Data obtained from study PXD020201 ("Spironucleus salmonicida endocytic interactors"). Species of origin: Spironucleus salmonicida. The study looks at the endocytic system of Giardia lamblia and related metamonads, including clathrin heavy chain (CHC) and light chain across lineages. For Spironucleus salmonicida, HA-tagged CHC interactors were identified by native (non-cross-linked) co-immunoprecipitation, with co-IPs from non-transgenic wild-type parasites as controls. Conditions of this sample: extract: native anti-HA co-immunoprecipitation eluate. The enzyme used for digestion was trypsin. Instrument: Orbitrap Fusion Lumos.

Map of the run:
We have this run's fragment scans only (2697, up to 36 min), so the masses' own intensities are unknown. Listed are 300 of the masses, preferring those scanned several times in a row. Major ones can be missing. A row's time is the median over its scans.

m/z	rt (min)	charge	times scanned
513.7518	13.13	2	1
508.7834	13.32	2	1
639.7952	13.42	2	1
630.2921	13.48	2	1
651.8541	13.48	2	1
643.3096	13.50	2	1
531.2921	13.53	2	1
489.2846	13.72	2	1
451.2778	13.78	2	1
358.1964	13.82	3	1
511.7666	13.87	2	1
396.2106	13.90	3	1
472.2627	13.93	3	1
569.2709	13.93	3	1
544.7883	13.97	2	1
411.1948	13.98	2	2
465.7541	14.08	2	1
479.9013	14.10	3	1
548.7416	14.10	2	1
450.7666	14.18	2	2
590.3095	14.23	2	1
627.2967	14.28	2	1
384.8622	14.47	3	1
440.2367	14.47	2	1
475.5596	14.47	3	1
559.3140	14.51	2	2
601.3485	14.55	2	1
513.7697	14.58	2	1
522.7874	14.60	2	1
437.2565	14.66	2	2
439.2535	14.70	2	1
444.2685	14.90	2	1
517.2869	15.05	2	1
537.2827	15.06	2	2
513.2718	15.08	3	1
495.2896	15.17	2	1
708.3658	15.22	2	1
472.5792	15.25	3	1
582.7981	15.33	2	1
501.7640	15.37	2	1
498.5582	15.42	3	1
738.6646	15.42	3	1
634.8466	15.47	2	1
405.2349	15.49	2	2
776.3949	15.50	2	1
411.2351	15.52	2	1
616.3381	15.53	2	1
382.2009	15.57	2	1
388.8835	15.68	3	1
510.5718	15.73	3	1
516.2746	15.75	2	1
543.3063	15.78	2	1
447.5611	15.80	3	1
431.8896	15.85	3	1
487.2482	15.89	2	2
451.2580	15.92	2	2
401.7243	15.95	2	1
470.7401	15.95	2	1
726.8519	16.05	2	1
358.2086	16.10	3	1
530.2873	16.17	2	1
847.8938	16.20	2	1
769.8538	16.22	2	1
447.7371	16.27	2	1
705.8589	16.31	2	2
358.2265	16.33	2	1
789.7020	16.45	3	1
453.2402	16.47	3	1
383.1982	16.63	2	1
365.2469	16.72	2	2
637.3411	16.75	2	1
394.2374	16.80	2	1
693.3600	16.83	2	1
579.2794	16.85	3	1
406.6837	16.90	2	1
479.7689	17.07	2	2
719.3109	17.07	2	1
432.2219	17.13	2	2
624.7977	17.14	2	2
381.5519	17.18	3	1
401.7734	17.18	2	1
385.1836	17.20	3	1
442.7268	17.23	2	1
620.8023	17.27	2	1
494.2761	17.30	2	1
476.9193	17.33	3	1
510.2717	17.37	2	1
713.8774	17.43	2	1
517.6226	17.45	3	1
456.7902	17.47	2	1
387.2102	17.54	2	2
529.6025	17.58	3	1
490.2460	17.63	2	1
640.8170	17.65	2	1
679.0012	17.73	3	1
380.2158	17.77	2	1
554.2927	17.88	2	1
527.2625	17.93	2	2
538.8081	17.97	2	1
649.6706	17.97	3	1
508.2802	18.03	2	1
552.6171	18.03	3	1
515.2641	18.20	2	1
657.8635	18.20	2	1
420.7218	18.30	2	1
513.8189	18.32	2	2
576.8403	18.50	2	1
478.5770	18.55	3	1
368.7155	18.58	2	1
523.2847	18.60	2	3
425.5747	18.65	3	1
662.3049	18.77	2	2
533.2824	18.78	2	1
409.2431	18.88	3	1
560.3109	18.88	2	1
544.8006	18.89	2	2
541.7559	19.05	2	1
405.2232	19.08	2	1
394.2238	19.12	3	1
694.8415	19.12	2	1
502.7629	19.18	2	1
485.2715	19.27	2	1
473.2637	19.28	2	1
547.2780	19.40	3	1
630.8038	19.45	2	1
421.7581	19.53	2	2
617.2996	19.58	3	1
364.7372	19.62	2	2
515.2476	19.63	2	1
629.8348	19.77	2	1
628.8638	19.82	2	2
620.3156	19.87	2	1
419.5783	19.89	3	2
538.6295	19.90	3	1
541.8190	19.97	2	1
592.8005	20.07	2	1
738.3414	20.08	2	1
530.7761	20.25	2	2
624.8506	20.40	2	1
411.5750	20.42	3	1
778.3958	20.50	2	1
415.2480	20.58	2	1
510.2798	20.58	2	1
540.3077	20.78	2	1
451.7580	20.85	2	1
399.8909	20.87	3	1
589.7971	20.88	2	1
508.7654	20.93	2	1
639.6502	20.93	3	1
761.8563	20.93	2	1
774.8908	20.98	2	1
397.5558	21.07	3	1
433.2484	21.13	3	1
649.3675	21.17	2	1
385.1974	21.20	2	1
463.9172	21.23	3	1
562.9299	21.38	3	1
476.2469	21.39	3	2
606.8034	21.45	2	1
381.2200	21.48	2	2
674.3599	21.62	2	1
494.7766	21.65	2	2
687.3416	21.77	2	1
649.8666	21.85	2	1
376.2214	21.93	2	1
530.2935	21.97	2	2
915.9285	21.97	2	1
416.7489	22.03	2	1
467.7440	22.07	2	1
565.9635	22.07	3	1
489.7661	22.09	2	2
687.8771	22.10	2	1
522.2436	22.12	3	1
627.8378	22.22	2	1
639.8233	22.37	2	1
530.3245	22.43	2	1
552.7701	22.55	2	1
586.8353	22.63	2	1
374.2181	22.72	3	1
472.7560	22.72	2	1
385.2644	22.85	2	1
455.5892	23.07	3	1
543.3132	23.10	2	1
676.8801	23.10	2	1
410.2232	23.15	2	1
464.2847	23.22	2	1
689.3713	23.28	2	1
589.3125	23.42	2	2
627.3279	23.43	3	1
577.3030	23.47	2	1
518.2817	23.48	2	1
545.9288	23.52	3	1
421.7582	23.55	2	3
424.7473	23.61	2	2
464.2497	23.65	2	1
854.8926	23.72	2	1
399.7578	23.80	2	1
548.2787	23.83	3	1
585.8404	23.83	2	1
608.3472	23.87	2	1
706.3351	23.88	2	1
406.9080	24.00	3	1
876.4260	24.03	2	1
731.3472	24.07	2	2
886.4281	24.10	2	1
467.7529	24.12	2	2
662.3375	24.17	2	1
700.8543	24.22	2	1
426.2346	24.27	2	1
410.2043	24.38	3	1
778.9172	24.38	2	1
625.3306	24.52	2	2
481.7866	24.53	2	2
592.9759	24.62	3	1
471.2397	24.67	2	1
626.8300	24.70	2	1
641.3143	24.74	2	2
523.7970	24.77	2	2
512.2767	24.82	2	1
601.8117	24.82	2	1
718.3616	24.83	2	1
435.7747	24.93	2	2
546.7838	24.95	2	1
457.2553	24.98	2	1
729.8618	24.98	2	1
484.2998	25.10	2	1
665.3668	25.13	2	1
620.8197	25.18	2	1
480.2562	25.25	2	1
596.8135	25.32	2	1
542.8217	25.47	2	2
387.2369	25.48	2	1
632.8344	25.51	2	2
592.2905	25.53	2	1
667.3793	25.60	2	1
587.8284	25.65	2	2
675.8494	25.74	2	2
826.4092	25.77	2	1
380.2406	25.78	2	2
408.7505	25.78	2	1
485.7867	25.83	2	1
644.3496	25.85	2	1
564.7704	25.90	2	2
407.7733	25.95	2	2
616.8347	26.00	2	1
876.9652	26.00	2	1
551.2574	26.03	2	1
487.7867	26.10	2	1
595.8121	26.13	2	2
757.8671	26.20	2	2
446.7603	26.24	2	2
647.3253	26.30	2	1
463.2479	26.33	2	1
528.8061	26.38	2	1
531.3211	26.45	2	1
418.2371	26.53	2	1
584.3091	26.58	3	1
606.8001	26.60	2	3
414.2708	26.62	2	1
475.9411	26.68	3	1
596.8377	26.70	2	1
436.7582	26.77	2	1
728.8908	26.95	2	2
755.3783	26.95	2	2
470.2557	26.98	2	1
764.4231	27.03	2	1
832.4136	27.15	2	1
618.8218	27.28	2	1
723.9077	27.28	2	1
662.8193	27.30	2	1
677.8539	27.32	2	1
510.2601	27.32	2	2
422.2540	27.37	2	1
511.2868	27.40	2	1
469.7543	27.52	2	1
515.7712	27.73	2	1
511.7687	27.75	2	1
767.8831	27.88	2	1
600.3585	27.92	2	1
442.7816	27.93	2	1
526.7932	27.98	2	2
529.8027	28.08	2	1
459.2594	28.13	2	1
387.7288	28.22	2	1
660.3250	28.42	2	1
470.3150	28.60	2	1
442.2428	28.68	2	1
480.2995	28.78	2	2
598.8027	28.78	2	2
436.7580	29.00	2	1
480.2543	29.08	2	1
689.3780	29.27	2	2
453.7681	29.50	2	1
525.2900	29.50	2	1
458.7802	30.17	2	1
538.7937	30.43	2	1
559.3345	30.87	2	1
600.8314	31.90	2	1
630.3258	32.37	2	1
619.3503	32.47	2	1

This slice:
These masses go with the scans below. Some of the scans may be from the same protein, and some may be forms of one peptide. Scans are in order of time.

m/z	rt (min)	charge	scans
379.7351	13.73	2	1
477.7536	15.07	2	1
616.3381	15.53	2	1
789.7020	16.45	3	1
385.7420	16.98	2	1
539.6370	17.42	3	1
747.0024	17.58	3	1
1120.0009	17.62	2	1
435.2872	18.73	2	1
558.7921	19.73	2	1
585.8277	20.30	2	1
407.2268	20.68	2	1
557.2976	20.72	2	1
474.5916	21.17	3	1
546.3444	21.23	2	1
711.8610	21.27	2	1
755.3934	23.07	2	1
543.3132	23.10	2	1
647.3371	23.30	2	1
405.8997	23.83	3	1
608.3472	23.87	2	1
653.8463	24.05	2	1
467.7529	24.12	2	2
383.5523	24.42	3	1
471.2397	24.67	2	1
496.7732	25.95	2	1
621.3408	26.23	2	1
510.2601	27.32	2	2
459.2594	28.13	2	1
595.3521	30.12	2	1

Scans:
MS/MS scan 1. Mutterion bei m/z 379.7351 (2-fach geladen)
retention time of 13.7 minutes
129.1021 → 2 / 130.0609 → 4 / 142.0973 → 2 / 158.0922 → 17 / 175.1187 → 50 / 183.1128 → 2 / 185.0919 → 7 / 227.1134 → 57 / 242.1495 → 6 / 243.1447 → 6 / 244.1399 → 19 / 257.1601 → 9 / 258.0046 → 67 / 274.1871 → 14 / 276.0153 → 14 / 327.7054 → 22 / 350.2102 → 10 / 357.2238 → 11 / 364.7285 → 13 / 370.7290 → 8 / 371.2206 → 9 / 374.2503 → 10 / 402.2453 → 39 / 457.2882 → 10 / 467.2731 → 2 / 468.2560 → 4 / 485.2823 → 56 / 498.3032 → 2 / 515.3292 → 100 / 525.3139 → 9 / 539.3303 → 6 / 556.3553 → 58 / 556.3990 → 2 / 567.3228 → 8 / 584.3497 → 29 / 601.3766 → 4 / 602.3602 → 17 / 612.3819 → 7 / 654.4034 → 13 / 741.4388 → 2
Top candidate: no peptide assigned

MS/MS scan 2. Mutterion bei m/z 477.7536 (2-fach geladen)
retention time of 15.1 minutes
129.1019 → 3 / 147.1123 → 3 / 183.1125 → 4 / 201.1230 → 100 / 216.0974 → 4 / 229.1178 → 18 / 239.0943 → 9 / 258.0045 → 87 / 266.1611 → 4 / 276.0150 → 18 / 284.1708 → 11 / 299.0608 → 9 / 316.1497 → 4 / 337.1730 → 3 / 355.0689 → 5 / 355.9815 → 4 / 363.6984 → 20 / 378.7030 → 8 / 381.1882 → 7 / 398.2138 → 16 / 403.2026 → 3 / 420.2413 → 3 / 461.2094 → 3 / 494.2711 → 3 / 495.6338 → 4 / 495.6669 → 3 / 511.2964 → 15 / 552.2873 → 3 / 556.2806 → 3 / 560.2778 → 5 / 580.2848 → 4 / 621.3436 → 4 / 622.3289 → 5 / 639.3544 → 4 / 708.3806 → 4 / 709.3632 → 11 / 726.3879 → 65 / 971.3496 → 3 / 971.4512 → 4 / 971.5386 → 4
Top candidate: DLSQINHK (0.99)
From: Uncharacterized protein (SS50377_10269, V6M7D1)
Fragment assignments: y1-18 (129.10); y1 (147.11); a2 (201.12); internal SQ (216.10); b2 (229.12); y2-18 (266.16); y2 (284.17); b3 (316.15); y6^2 (363.70); y3-17 (381.19); y3 (398.21); y7^2 (420.24); y4-17 (494.27); y4 (511.30); y5-17 (622.33); y5 (639.35); y6-18 (708.38); y6-17 (709.36); y6 (726.39)

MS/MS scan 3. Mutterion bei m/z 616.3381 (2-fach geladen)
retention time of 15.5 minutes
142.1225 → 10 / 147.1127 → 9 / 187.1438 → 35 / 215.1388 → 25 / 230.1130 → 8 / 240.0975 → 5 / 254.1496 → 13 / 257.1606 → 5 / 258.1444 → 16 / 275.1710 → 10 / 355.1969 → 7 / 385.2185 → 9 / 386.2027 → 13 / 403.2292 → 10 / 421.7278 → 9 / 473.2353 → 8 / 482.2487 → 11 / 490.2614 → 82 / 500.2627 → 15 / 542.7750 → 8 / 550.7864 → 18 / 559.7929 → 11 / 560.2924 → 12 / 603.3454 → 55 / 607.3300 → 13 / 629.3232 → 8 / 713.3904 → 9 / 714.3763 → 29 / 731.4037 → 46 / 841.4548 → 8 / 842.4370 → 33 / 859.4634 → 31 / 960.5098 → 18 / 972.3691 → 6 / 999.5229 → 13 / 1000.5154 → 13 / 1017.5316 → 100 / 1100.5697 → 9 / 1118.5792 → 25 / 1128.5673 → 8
Top candidate: LTGTQQLSQQK (0.99)
From: Uncharacterized protein (SS50377_10269, V6M7D1)
Fragment assignments: y1 (147.11); a2 (187.14); b2 (215.14); internal TQ (230.11); b3-18 (254.15); y2-18 (257.16); y2-17 (258.14); y2 (275.17); b4-18 (355.20); y3-18 (385.22); y3-17 (386.20); y3 (403.23); y4-17 (473.24); y4 (490.26); y9-18^2 (500.26); y10-18^2 (550.79); y10^2 (559.79); y10^2 M+1 (560.29); y5 (603.35); parent-18^2 (607.33); b6 (629.32); y6-18 (713.39); y6-17 (714.38); y6 (731.40); y7-18 (841.45); y7-17 (842.44); y7 (859.46); y8 (960.51); y9-18 (999.52); y9 (1017.53); y10-18 (1100.57); y10 (1118.58)

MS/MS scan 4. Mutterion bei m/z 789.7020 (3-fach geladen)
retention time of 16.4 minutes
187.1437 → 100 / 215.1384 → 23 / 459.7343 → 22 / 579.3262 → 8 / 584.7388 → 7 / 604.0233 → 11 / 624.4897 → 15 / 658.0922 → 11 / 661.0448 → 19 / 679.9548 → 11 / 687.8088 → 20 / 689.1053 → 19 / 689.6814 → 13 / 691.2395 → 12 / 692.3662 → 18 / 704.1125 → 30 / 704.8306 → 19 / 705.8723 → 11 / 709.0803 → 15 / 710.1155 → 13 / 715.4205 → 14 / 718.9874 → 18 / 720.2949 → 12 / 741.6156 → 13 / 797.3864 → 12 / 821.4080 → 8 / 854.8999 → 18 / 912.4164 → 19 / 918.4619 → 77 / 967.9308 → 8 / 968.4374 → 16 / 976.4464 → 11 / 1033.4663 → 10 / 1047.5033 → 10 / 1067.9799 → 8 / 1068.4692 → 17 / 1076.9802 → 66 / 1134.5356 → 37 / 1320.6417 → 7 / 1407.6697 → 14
Top candidate: TISNQDDSVSSVSEPESTNSRK (0.99)
From: Glycogen debranching enzyme (SS50377_13803, V6LPQ1)
Fragment assignments: a2 (187.14); b2 (215.14); y8^2 (459.73); y6 (692.37); y15^2 (797.39); y7 (821.41); y16^2 (854.90); y17^2 (912.42); y8 (918.46); y18-17^2 (967.93); y18-17^2 M+1 (968.44); y18^2 (976.45); y19^2 (1033.47); y9 (1047.50); y20-18^2 (1067.98); y20-17^2 (1068.47); y20^2 (1076.98); y10 (1134.54); y12 (1320.64); y13 (1407.67)

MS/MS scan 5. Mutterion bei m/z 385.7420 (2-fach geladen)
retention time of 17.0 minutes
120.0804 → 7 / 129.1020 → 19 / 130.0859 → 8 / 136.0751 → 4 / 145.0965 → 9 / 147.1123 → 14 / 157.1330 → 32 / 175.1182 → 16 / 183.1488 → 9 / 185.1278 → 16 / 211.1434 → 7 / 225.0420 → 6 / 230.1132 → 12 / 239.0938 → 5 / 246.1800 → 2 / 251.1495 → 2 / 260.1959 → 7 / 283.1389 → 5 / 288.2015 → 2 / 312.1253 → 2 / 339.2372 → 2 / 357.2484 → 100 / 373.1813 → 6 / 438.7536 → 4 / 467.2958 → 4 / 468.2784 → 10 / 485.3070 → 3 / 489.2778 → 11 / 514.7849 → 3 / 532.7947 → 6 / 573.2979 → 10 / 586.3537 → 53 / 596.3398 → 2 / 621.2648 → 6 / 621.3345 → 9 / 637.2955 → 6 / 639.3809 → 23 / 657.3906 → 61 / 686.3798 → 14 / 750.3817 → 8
Top candidate: LATQPLK (0.99)
From: Uncharacterized protein (SS50377_10269, V6M7D1)
Fragment assignments: y1-18 (129.10); y1-17 (130.09); y1 (147.11); a2 (157.13); internal PL-28 (183.15); b2 (185.13); internal PL (211.14); internal TQ (230.11); y2 (260.20); y3-18 (339.24); y3 (357.25); y4-18 (467.30); y4-17 (468.28); y4 (485.31); y5 (586.35); y6-18 (639.38); y6 (657.39)

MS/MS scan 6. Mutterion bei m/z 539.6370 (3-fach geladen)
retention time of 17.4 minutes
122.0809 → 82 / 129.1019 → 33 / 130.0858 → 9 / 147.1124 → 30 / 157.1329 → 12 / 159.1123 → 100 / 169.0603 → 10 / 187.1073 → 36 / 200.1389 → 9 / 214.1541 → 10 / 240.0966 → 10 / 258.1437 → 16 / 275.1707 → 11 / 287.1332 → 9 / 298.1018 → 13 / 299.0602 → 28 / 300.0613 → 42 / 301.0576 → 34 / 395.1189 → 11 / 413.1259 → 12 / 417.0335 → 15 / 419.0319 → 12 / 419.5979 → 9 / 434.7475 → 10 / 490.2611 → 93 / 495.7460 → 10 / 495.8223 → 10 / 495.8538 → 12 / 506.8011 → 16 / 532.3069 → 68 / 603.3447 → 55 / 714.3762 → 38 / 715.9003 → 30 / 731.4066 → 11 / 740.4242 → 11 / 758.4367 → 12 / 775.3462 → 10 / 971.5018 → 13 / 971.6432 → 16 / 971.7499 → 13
Against scan 3, this peptide measures about 385.23 Da heavier. The peaks in common include that scan's y1, y2, y4, y5 and y6.
Top candidate: SVAKLTGTQQLSQQK (0.99)
From: Uncharacterized protein (SS50377_10269, V6M7D1)
Fragment assignments: y1-18 (129.10); y1-17 (130.09); y1 (147.11); a2 (159.11); b2 (187.11); internal AK (200.14); b3 (258.14); y2 (275.17); internal GTQ (287.13); b9-18^2 (434.75); y4 (490.26); y5 (603.34); y6-17 (714.38); y13^2 (715.90); y6 (731.41); b8-18 (740.42); b8 (758.44)

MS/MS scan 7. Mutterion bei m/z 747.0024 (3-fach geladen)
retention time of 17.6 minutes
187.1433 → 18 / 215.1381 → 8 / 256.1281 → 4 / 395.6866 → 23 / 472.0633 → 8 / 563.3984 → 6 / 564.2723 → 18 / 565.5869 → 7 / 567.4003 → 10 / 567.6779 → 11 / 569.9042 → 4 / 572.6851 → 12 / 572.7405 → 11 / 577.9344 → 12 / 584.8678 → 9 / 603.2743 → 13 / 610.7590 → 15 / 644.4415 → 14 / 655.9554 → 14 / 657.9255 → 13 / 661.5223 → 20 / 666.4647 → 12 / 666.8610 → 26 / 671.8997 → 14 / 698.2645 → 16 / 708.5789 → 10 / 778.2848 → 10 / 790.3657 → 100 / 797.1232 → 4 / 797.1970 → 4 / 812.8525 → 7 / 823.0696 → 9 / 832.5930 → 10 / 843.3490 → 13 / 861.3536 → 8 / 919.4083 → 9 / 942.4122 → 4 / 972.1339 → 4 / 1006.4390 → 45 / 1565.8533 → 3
Relative to scan 4, the neutral mass is about 128.10 Da lighter. The peaks in common include scan 4's b2. Shifted by that mass, divided by the ion's charge: scan 4's y6 to 564.27 (y5 here), y8 to 790.37 (y7 here), y8^2 to 395.69 (y7^2 here), y9 to 919.41 (y8 here), y10 to 1006.44 (y9 here).
Top candidate: TISNQDDSVSSVSEPESTNSR (0.90)
From: Glycogen debranching enzyme (SS50377_13803, V6LPQ1)
Fragment assignments: a2 (187.14); b2 (215.14); y7^2 (395.69); y5 (564.27); y7 (790.37); b8-18 (843.35); b8 (861.35); y8 (919.41); b9-18 (942.41); y9 (1006.44)

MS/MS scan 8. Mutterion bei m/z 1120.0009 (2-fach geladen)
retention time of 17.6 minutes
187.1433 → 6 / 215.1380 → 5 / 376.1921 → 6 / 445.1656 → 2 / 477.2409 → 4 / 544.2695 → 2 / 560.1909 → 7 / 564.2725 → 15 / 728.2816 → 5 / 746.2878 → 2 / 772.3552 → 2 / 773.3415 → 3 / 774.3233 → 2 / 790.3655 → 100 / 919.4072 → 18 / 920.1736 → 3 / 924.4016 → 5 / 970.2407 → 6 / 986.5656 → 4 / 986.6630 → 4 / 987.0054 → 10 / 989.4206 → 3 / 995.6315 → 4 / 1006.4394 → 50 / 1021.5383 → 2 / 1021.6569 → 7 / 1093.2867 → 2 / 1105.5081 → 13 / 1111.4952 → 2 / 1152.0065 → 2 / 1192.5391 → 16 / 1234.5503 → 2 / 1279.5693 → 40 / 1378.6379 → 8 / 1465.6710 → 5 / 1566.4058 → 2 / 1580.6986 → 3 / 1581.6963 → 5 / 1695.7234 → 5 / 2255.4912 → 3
The same neutral mass as scan 7, in a different charge state and at about the same time. Shared peaks include scan 7's b2, y5, y7, y8 and y9.
Top candidate: TISNQDDSVSSVSEPESTNSR (0.99)
From: Glycogen debranching enzyme (SS50377_13803, V6LPQ1)
Fragment assignments: a2 (187.14); b2 (215.14); y3 (376.19); internal SNQD (445.17); y4 (477.24); b5 (544.27); y5 (564.27); y7-18 (772.36); y7-17 (773.34); b7 (774.32); y7 (790.37); y8 (919.41); y9-17 (989.42); y9 (1006.44); y10 (1105.51); y11 (1192.54); y12 (1279.57); y13 (1378.64); y14 (1465.67); y15 (1580.70); y15 M+1 (1581.70); y16 (1695.72)

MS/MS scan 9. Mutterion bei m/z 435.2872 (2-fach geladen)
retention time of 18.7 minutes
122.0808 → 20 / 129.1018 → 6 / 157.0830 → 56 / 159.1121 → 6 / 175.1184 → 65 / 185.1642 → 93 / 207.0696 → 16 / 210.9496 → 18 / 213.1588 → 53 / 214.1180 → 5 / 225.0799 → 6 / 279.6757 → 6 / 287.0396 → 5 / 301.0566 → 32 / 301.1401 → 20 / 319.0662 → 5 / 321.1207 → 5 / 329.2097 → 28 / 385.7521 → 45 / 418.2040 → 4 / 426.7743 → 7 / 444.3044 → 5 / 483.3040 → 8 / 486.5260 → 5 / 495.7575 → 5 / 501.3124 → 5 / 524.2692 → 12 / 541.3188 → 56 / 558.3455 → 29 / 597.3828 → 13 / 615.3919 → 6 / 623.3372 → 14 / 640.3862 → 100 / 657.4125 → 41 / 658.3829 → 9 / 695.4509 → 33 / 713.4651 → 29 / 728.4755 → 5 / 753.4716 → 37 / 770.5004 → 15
Top candidate: VLVNIRR (0.98)
From: Glycogen debranching enzyme (SS50377_13803, V6LPQ1)
Fragment assignments: y1 (175.12); a2 (185.16); b2 (213.16); internal VN (214.12); y4^2 (279.68); y5^2 (329.21); y6^2 (385.75); parent-17^2 (426.77); y3 (444.30); internal VNIR (483.30); y4-17 (541.32); y4 (558.35); y5-17 (640.39); y5 (657.41); b6 (695.45); y6-17 (753.47); y6 (770.50)

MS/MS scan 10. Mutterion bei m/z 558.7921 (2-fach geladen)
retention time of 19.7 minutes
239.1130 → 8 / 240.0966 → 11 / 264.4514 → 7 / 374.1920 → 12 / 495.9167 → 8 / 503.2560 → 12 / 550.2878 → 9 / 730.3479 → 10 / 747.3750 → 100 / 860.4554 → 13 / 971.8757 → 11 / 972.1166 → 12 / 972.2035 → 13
Top candidate: QQLPFNNQK (0.90)
From: Uncharacterized protein (SS50377_13785, V6LNL7)
Fragment assignments: b2-18 (239.11); b2-17 (240.10); y6^2 (374.19); y4 (503.26); parent-17^2 (550.29); y6-17 (730.35); y6 (747.38); y7 (860.46)

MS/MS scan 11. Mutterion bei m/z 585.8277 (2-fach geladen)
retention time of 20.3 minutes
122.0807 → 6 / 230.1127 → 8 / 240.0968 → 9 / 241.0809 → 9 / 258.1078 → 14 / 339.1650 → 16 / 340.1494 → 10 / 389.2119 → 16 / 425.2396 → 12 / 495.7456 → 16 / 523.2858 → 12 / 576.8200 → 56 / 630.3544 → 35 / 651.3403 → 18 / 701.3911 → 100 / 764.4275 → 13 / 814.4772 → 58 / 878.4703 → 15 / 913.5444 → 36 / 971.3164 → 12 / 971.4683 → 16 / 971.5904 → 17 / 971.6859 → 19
Top candidate: QEVLAQINQK (0.99)
From: Glycogen debranching enzyme (SS50377_13803, V6LPQ1)
Fragment assignments: a2 (230.11); b2-18 (240.10); b2-17 (241.08); b2 (258.11); b3-18 (339.17); b3-17 (340.15); y3 (389.21); b5-18 (523.29); parent-18^2 (576.82); y5 (630.35); b6-18 (651.34); y6 (701.39); b7-18 (764.43); y7 (814.48); b8-18 (878.47); y8 (913.54)

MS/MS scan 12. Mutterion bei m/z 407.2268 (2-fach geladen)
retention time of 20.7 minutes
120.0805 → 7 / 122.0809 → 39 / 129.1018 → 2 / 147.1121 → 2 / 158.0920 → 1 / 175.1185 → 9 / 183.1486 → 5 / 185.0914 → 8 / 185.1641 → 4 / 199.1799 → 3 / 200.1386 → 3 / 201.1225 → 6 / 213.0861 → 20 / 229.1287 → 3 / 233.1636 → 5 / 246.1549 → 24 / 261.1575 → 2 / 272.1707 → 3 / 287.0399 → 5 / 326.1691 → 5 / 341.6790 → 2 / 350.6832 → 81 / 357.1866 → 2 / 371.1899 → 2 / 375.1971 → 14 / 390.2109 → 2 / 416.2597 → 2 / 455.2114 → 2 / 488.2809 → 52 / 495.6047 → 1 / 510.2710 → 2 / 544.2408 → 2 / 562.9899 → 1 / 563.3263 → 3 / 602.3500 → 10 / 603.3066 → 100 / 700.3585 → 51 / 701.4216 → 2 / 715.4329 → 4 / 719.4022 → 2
Top candidate: LPDIEAR (0.99)
From: Radial spokehead-like protein (SS50377_12445, V6LSA4)
Fragment assignments: y1-17 (158.09); y1 (175.12); a2 (183.15); internal PD-28 (185.09); internal PD (213.09); y2-17 (229.13); y2 (246.15); b3 (326.17); y6-18^2 (341.68); y6^2 (350.68); y3-18 (357.19); y3 (375.20); internal PDIE (455.21); y4 (488.28); y5 (603.31); y6 (700.36)

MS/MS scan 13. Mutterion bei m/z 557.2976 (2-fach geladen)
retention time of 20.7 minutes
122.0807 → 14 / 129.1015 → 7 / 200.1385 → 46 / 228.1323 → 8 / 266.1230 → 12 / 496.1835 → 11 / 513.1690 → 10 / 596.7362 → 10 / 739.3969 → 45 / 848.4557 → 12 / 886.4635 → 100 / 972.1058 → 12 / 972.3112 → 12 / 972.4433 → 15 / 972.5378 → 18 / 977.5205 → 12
Top candidate: unassigned

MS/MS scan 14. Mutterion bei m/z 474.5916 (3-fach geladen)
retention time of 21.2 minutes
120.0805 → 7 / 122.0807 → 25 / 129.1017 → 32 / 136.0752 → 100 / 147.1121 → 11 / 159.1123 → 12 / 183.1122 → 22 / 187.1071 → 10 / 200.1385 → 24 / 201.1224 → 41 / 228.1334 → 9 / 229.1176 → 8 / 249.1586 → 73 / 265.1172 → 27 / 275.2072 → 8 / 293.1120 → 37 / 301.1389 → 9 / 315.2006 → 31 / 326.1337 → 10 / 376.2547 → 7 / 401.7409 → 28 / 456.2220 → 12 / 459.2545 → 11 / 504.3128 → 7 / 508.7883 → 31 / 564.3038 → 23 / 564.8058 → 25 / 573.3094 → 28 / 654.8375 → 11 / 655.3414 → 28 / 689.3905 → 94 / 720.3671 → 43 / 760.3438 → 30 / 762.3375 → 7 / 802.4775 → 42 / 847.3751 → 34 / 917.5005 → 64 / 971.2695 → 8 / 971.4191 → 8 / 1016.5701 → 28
Top candidate: LYEVDLGQQTKK (0.99)
From: Uncharacterized protein (SS50377_10269, V6M7D1)
Fragment assignments: y1-18 (129.10); imm Y (136.08); y1 (147.11); internal EV-28 (201.12); internal EV (229.12); a2 (249.16); internal YE-28 (265.12); y2 (275.21); internal YE (293.11); y3 (376.25); y7^2 (401.74); y8^2 (459.25); y4 (504.31); y9^2 (508.79); y10-18^2 (564.30); y10-18^2 M+1 (564.81); y10^2 (573.31); y11^2 (654.84); y6 (689.39); y7 (802.48); y8 (917.50); y9 (1016.57)

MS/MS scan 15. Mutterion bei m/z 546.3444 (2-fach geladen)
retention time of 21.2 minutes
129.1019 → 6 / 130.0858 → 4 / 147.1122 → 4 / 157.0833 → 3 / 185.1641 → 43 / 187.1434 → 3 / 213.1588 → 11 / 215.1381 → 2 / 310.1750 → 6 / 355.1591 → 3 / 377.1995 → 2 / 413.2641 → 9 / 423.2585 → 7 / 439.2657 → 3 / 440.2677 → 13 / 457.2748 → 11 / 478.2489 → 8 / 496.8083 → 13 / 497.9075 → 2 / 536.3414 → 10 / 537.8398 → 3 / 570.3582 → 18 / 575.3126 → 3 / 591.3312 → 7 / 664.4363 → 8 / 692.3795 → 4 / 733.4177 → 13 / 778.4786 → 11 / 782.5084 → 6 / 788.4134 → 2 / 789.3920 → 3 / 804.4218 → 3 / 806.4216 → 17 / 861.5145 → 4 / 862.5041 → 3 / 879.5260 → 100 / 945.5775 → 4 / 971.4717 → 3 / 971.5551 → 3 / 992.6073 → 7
Top candidate: VITNKLLYK (0.99)
From: Radial spokehead-like protein (SS50377_12445, V6LSA4)
Fragment assignments: y1-18 (129.10); y1-17 (130.09); y1 (147.11); a2 (185.16); internal IT-28 (187.14); b2 (213.16); internal IT (215.14); y2 (310.18); y3 (423.26); y7^2 (440.27); internal ITNK (457.27); y8^2 (496.81); y4 (536.34); y5 (664.44); y6 (778.48); b7 (782.51); y7-18 (861.51); y7-17 (862.50); y7 (879.53); b8 (945.58); y8 (992.61)
Likely also present: DGLNTLTETK/2 at m/z 546.28, with y3 (377.20); y4 (478.25); y5 (591.33); y6 (692.38); y7 (806.42)

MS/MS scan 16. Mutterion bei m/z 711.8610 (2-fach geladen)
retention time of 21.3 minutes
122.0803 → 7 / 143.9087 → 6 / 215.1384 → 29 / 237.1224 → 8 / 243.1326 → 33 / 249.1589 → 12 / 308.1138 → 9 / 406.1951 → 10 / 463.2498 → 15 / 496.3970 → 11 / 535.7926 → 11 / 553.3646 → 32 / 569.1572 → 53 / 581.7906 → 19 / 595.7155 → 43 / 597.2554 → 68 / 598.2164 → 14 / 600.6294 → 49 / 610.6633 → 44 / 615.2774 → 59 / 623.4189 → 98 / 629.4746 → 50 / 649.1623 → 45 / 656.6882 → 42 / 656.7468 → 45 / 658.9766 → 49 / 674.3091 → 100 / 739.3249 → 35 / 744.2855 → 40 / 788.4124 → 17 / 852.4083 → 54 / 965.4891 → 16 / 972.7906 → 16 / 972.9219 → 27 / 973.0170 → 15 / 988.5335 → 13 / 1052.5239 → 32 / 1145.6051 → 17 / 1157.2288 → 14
Top candidate: IEQSILM(ox)ETNTK (0.99)
From: Uncharacterized protein (SS50377_13785, V6LNL7)
Fragment assignments: a2 (215.14); b2 (243.13); y4 (463.25); y10-18^2 (581.79); y6 (739.32); y7-64 (788.41); y7 (852.41); y8 (965.49); y9 (1052.52)

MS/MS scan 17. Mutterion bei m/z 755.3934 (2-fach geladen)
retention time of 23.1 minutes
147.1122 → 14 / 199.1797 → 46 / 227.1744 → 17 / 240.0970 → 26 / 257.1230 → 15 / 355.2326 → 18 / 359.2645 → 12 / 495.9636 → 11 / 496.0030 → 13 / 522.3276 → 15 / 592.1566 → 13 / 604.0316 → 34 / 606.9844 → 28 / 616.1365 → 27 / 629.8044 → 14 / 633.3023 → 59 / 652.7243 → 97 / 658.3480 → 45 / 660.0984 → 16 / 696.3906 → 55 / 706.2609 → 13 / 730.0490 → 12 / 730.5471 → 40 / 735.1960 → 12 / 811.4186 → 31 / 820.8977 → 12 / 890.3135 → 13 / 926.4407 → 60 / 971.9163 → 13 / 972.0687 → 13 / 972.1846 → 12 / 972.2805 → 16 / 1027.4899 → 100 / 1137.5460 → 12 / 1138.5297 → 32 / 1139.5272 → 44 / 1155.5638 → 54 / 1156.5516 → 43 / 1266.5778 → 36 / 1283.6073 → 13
Top candidate: LLQQTDDSSYIVK (0.99)
From: Uncharacterized protein (SS50377_10269, V6M7D1)
Fragment assignments: y1 (147.11); a2 (199.18); b2 (227.17); internal QQ (257.12); b3 (355.23); y3 (359.26); y4 (522.33); y11-18^2 (633.30); y6 (696.39); y7 (811.42); y8 (926.44); y9 (1027.49); y10-18 (1137.55); y10-17 (1138.53); y10-17 M+1 (1139.53); y11-17 (1266.58); y11 (1283.61)

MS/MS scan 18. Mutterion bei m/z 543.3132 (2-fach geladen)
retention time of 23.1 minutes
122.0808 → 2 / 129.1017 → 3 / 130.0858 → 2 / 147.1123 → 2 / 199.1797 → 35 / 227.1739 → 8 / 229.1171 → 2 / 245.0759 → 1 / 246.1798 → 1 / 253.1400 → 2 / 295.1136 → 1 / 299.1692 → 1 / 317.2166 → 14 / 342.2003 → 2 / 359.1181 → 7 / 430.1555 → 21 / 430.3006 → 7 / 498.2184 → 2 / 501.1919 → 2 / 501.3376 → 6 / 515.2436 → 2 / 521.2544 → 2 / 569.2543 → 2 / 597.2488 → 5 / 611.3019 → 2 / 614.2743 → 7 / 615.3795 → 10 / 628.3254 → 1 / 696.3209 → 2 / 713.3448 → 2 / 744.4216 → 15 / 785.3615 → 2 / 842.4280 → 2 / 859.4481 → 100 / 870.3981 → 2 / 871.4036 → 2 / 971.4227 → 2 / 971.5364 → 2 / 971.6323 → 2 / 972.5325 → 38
Top candidate: ILDENAIAVK (0.99)
From: Radial spokehead-like protein (SS50377_12445, V6LSA4)
Fragment assignments: y1-18 (129.10); y1-17 (130.09); y1 (147.11); a2 (199.18); b2 (227.17); internal LD (229.12); internal DE (245.08); y2 (246.18); internal NAI (299.17); y3 (317.22); b3 (342.20); internal DEN (359.12); internal DENA (430.16); y4 (430.30); y5 (501.34); y6 (615.38); y7 (744.42); y8-17 (842.43); y8 (859.45); y9 (972.53)

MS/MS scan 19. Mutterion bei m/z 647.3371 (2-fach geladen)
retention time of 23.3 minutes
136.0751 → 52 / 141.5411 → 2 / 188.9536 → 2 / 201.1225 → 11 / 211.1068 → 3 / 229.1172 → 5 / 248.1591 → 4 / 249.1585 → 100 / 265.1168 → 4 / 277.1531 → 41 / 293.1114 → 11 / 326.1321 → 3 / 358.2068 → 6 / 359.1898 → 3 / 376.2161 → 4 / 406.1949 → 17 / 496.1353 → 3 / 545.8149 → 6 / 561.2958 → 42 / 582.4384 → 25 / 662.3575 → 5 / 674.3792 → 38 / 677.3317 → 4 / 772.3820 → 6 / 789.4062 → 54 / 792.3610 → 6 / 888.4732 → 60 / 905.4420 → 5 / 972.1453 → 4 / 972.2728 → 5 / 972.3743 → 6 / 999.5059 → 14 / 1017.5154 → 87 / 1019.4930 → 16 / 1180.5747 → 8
Compared with scan 14, this peptide measures about 128.09 Da lighter. Moved by the same mass: that scan's y3 to 248.16 (y2 here), y4 to 376.22 (y3 here), y6 to 561.30 (y5 here), y7 to 674.38 (y6 here), y8 to 789.41 (y7 here).
Top candidate: LYEVDLGQQTK (0.99)
From: Uncharacterized protein (SS50377_10269, V6M7D1)
Fragment assignments: imm Y (136.08); internal EV-28 (201.12); internal EV-18 (211.11); internal EV (229.12); y2 (248.16); a2 (249.16); internal YE-28 (265.12); b2 (277.15); internal YE (293.11); y3-18 (358.21); y3-17 (359.19); y3 (376.22); b3 (406.19); y5 (561.30); y6 (674.38); b7-18 (772.38); y7 (789.41); y8 (888.47); y9-18 (999.51); y9 (1017.52); y10 (1180.57)

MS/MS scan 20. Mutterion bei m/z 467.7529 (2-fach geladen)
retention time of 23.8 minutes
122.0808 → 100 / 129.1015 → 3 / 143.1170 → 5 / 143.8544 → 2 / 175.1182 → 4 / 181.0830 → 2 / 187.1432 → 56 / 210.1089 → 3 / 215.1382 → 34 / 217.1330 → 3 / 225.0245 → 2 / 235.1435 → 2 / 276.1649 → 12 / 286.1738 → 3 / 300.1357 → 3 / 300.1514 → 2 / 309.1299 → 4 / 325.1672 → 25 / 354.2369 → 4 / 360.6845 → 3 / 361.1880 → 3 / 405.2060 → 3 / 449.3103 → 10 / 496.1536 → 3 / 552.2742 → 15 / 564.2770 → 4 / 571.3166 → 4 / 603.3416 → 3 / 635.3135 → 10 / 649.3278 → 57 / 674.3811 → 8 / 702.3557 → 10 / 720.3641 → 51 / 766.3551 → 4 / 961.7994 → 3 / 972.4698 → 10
Top candidate: TLAPFETR (0.99)
From: Glycogen debranching enzyme (SS50377_13803, V6LPQ1)
Fragment assignments: y1 (175.12); a2 (187.14); b2 (215.14); y2 (276.16); b3 (286.17); y5^2 (325.17); y6^2 (360.68); y3 (405.21); y4 (552.27); y5 (649.33); y6-18 (702.36); y6 (720.36)

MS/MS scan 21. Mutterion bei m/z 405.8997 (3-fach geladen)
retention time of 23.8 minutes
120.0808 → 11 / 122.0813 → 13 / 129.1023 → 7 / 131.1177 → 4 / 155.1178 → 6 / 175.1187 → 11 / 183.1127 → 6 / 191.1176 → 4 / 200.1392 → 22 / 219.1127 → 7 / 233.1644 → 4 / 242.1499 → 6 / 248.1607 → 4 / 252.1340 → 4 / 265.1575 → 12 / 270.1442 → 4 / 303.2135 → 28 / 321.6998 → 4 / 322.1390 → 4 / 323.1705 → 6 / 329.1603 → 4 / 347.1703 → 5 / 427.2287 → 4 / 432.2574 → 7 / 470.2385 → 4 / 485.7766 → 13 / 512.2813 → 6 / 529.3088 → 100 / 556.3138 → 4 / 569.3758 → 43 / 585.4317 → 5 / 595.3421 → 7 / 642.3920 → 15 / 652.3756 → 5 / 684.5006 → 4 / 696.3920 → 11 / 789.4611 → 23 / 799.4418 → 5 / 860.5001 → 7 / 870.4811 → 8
Top candidate: NLQAFIPEKR (0.99)
From: Radial spokehead-like protein (SS50377_12445, V6LSA4)
Fragment assignments: imm F (120.08); y1 (175.12); internal AF-28 (191.12); a2 (200.14); internal AF (219.11); internal LQ (242.15); y4^2 (265.16); y2 (303.21); y5^2 (321.70); internal QAF (347.17); b4 (427.23); y3 (432.26); y8-18^2 (485.78); y4-17 (512.28); y4 (529.31); y5 (642.39); y6 (789.46); y7 (860.50)

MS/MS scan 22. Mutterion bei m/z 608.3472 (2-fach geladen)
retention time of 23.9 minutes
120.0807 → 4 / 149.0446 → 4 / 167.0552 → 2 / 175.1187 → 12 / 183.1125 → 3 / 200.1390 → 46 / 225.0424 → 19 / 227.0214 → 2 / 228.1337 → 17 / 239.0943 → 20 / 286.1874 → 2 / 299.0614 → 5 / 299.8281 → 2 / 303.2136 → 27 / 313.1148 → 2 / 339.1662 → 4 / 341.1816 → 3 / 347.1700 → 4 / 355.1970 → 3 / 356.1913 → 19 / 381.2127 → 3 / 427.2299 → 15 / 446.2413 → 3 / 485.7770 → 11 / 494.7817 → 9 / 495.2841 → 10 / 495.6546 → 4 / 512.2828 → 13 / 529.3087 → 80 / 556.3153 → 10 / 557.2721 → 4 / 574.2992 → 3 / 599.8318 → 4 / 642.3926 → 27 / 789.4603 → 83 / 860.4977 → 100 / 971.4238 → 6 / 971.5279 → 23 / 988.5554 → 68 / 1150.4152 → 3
The same neutral mass as scan 21, at another charge and at about the same time. Recurring here: scan 21's b4, y1, y2, y4, y5, y6 and y7.
Top candidate: NLQAFIPEKR (0.99)
From: Radial spokehead-like protein (SS50377_12445, V6LSA4)
Fragment assignments: imm F (120.08); y1 (175.12); a2 (200.14); b2 (228.13); y2-17 (286.19); y2 (303.21); b3-17 (339.17); internal QAF (347.17); internal PEK (355.20); b3 (356.19); b4 (427.23); y8-18^2 (485.78); y8^2 (494.78); y8^2 M+1 (495.28); y4-17 (512.28); y4 (529.31); b5-17 (557.27); b5 (574.30); parent-17^2 (599.83); y5 (642.39); y6 (789.46); y7 (860.50); y8-17 (971.53); y8 (988.56)

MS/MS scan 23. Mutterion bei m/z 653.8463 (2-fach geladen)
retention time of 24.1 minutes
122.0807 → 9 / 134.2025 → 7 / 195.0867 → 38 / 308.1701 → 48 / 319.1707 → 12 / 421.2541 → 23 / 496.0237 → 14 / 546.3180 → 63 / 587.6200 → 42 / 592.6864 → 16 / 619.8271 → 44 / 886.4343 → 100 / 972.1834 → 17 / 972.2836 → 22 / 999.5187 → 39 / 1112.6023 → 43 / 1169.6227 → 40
Top candidate: HGLLPNLQDSGR (0.90)
From: Glycogen debranching enzyme (SS50377_13803, V6LPQ1)
Fragment assignments: b2 (195.09); b3 (308.17); y3 (319.17); b4 (421.25); y8 (886.43); y9 (999.52); y10 (1112.60); y11 (1169.62)

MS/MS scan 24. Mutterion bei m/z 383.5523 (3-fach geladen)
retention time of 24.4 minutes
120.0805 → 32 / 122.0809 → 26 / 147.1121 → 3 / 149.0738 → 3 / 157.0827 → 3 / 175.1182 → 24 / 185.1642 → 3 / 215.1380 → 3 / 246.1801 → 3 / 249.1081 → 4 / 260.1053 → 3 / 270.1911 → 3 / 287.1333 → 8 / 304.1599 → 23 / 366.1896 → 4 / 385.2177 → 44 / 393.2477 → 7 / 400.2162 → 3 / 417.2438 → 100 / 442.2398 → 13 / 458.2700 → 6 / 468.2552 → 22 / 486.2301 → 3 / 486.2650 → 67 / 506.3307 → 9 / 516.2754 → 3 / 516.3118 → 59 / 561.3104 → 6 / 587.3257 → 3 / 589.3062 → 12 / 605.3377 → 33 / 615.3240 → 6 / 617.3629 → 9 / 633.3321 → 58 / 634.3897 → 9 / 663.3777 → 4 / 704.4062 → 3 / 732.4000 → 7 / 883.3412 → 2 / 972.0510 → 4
Top candidate: RLDTFVIER (0.99)
From: Radial spokehead-like protein (SS50377_12445, V6LSA4)
Fragment assignments: imm F (120.08); y1 (175.12); b2 (270.19); y2-17 (287.13); y2 (304.16); b3 (385.22); y3-17 (400.22); y3 (417.24); a4 (458.27); b4-18 (468.26); b4 (486.27); y4 (516.31); a5 (605.34); b5-18 (615.32); b5 (633.33); y5 (663.38); a6 (704.41); b6 (732.40)

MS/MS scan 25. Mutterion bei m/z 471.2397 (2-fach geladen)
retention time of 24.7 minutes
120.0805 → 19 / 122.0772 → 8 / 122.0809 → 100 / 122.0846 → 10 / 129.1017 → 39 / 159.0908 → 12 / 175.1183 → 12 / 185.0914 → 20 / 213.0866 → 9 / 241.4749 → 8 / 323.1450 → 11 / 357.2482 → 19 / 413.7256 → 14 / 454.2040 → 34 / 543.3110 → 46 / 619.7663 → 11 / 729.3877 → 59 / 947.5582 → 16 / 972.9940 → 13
Top candidate: DPWDAPIK (0.99)
From: Radial spokehead-like protein (SS50377_12445, V6LSA4)
Fragment assignments: y1-18 (129.10); imm W (159.09); a2 (185.09); b2 (213.09); y3 (357.25); y7^2 (413.73); y5 (543.31); y6 (729.39)

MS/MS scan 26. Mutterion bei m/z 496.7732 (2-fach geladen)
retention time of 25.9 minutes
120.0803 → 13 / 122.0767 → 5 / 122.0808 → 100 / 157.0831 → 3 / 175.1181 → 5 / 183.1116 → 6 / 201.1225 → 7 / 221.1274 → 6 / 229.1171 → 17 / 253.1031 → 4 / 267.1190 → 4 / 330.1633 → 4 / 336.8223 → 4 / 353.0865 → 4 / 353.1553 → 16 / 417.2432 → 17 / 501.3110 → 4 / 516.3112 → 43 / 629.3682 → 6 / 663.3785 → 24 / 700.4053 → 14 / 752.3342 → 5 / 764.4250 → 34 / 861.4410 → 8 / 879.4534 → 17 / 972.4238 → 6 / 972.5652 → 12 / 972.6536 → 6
Against scan 24, the neutral mass is about 156.10 Da lighter. Recurring here: scan 24's y1, y3, y4 and y5. Shifted by that mass: scan 24's b3 to 229.12 (b2 here), b4 to 330.16 (b3 here).
Top candidate: LDTFVIER (0.99)
From: Radial spokehead-like protein (SS50377_12445, V6LSA4)
Fragment assignments: imm F (120.08); y1 (175.12); a2 (201.12); b2 (229.12); b3 (330.16); y3 (417.24); y4 (516.31); y5 (663.38); y6 (764.43); y7-18 (861.44); y7 (879.45)

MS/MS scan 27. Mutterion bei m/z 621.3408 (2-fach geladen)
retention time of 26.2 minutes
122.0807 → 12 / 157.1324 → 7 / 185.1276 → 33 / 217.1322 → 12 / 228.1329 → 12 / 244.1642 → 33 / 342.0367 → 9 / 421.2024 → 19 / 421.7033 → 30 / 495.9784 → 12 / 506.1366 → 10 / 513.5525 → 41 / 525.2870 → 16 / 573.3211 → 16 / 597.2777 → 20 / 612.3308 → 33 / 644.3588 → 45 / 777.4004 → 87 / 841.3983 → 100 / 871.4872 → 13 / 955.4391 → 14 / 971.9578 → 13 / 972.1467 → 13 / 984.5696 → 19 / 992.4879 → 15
Top candidate: QEINIASELPK (0.99)
From: Radial spokehead-like protein (SS50377_12445, V6LSA4)
Fragment assignments: y2 (244.16); y5 (573.32); parent-18^2 (612.33); y6 (644.36); y8 (871.49); y9 (984.57)

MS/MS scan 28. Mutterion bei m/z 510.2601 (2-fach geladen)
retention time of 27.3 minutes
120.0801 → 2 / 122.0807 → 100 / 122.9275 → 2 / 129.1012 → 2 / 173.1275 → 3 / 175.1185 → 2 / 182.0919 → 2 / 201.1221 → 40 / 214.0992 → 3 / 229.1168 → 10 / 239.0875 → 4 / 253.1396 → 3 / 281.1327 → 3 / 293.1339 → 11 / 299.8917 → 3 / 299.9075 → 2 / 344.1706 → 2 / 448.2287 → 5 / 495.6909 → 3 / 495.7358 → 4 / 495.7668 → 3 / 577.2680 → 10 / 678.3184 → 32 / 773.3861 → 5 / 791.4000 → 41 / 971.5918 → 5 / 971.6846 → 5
Top candidate: DILTESWR (0.99)
From: Uncharacterized protein (SS50377_13785, V6LNL7)
Fragment assignments: y1 (175.12); a2 (201.12); b2 (229.12); y2-17 (344.17); y3 (448.23); y4 (577.27); y5 (678.32); y6-18 (773.39); y6 (791.40)

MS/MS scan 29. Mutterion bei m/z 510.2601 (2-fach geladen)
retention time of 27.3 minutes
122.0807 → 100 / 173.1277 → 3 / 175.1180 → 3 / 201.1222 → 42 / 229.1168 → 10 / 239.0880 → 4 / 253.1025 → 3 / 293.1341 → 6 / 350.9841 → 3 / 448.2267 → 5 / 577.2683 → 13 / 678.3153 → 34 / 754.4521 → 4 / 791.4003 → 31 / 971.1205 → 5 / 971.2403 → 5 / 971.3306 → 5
Same precursor as scan 28 and at about the same time. Shared peaks include that scan's b2, y1, y3, y4, y5 and y6.
Top candidate: DILTESWR (0.99)
From: Uncharacterized protein (SS50377_13785, V6LNL7)
Fragment assignments: y1 (175.12); a2 (201.12); b2 (229.12); y3 (448.23); y4 (577.27); y5 (678.32); y6 (791.40)

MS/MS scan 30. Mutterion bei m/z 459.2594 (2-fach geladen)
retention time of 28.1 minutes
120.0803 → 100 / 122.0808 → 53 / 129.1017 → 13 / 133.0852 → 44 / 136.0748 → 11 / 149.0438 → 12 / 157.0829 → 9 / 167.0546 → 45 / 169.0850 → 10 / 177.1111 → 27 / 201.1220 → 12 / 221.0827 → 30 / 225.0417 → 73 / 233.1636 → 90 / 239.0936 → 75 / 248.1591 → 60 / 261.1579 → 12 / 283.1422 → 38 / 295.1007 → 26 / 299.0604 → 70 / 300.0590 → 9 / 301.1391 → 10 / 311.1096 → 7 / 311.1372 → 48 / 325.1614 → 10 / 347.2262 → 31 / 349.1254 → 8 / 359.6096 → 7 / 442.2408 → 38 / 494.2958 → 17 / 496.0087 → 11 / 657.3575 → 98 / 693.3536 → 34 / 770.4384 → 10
Top candidate: FIYFVTK (0.99)
From: Radial spokehead-like protein (SS50377_12445, V6LSA4)
Fragment assignments: imm F (120.08); y1-18 (129.10); imm Y (136.07); a2 (233.16); y2 (248.16); b2 (261.16); y3 (347.23); y4 (494.30); y5 (657.36); y6 (770.44)

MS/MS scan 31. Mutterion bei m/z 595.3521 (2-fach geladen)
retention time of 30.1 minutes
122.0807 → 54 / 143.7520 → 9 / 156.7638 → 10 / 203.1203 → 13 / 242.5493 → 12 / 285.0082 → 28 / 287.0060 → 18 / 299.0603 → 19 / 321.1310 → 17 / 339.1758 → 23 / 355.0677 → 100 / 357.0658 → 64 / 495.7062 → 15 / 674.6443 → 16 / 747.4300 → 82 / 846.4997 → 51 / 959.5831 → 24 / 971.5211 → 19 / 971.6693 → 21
Top candidate: VMIVSTASLLR (0.90)
From: Glycogen debranching enzyme (SS50377_13803, V6LPQ1)
Fragment assignments: a2 (203.12); y7 (747.43); y8 (846.50); y9 (959.58)

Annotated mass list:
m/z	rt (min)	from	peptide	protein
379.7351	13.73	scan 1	unlabelled	-
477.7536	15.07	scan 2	DLSQINHK	Uncharacterized protein (V6M7D1)
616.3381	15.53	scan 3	LTGTQQLSQQK	Uncharacterized protein (V6M7D1)
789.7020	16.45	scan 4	TISNQDDSVSSVSEPESTNSRK	Glycogen debranching enzyme (V6LPQ1)
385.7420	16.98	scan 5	LATQPLK	Uncharacterized protein (V6M7D1)
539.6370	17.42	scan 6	SVAKLTGTQQLSQQK	Uncharacterized protein (V6M7D1)
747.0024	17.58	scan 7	TISNQDDSVSSVSEPESTNSR	Glycogen debranching enzyme (V6LPQ1)
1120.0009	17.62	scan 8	TISNQDDSVSSVSEPESTNSR	Glycogen debranching enzyme (V6LPQ1)
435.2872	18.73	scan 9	VLVNIRR	Glycogen debranching enzyme (V6LPQ1)
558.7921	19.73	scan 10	QQLPFNNQK	Uncharacterized protein (V6LNL7)
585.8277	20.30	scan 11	QEVLAQINQK	Glycogen debranching enzyme (V6LPQ1)
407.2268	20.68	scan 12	LPDIEAR	Radial spokehead-like protein (V6LSA4)
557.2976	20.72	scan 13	unlabelled	-
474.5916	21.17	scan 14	LYEVDLGQQTKK	Uncharacterized protein (V6M7D1)
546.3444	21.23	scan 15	VITNKLLYK	Radial spokehead-like protein (V6LSA4)
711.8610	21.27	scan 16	IEQSILM(ox)ETNTK	Uncharacterized protein (V6LNL7)
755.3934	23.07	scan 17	LLQQTDDSSYIVK	Uncharacterized protein (V6M7D1)
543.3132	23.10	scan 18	ILDENAIAVK	Radial spokehead-like protein (V6LSA4)
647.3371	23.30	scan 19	LYEVDLGQQTK	Uncharacterized protein (V6M7D1)
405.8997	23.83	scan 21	NLQAFIPEKR	Radial spokehead-like protein (V6LSA4)
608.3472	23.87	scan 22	NLQAFIPEKR	Radial spokehead-like protein (V6LSA4)
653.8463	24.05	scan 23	HGLLPNLQDSGR	Glycogen debranching enzyme (V6LPQ1)
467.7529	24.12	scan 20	TLAPFETR	Glycogen debranching enzyme (V6LPQ1)
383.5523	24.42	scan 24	RLDTFVIER	Radial spokehead-like protein (V6LSA4)
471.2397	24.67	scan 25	DPWDAPIK	Radial spokehead-like protein (V6LSA4)
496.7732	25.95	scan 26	LDTFVIER	Radial spokehead-like protein (V6LSA4)
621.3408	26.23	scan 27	QEINIASELPK	Radial spokehead-like protein (V6LSA4)
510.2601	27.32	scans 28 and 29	DILTESWR	Uncharacterized protein (V6LNL7)
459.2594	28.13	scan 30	FIYFVTK	Radial spokehead-like protein (V6LSA4)
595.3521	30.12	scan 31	VMIVSTASLLR	Glycogen debranching enzyme (V6LPQ1)

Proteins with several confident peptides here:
- Scans 2, 3, 5, 6, 14, 17 and 19: 7 peptides of Uncharacterized protein (SS50377_10269, V6M7D1). These scans cover residues 10-21, 162-168, 516-530, 571-583 and 752-759 of its 841 residues.
- Scans 4, 7, 8, 9, 11, 20, 23 and 31: 7 peptides of Glycogen debranching enzyme (SS50377_13803, V6LPQ1). These scans cover residues 960-981, 1038-1060, 1118-1127, 1318-1325 and 1375-1381 of its 1428 residues.
- Scans 10, 16, 28 and 29: 3 peptides of Uncharacterized protein (SS50377_13785, V6LNL7). These scans cover residues 407-414 and 503-523 of its 1072 residues.
- Scans 12, 15, 18, 21, 22, 24, 25, 26, 27 and 30: 9 peptides of Radial spokehead-like protein (SS50377_12445, V6LSA4). These scans cover residues 137-145, 200-209, 270-276, 288-294, 515-524, 545-552, 643-653 and 659-667 of its 809 residues.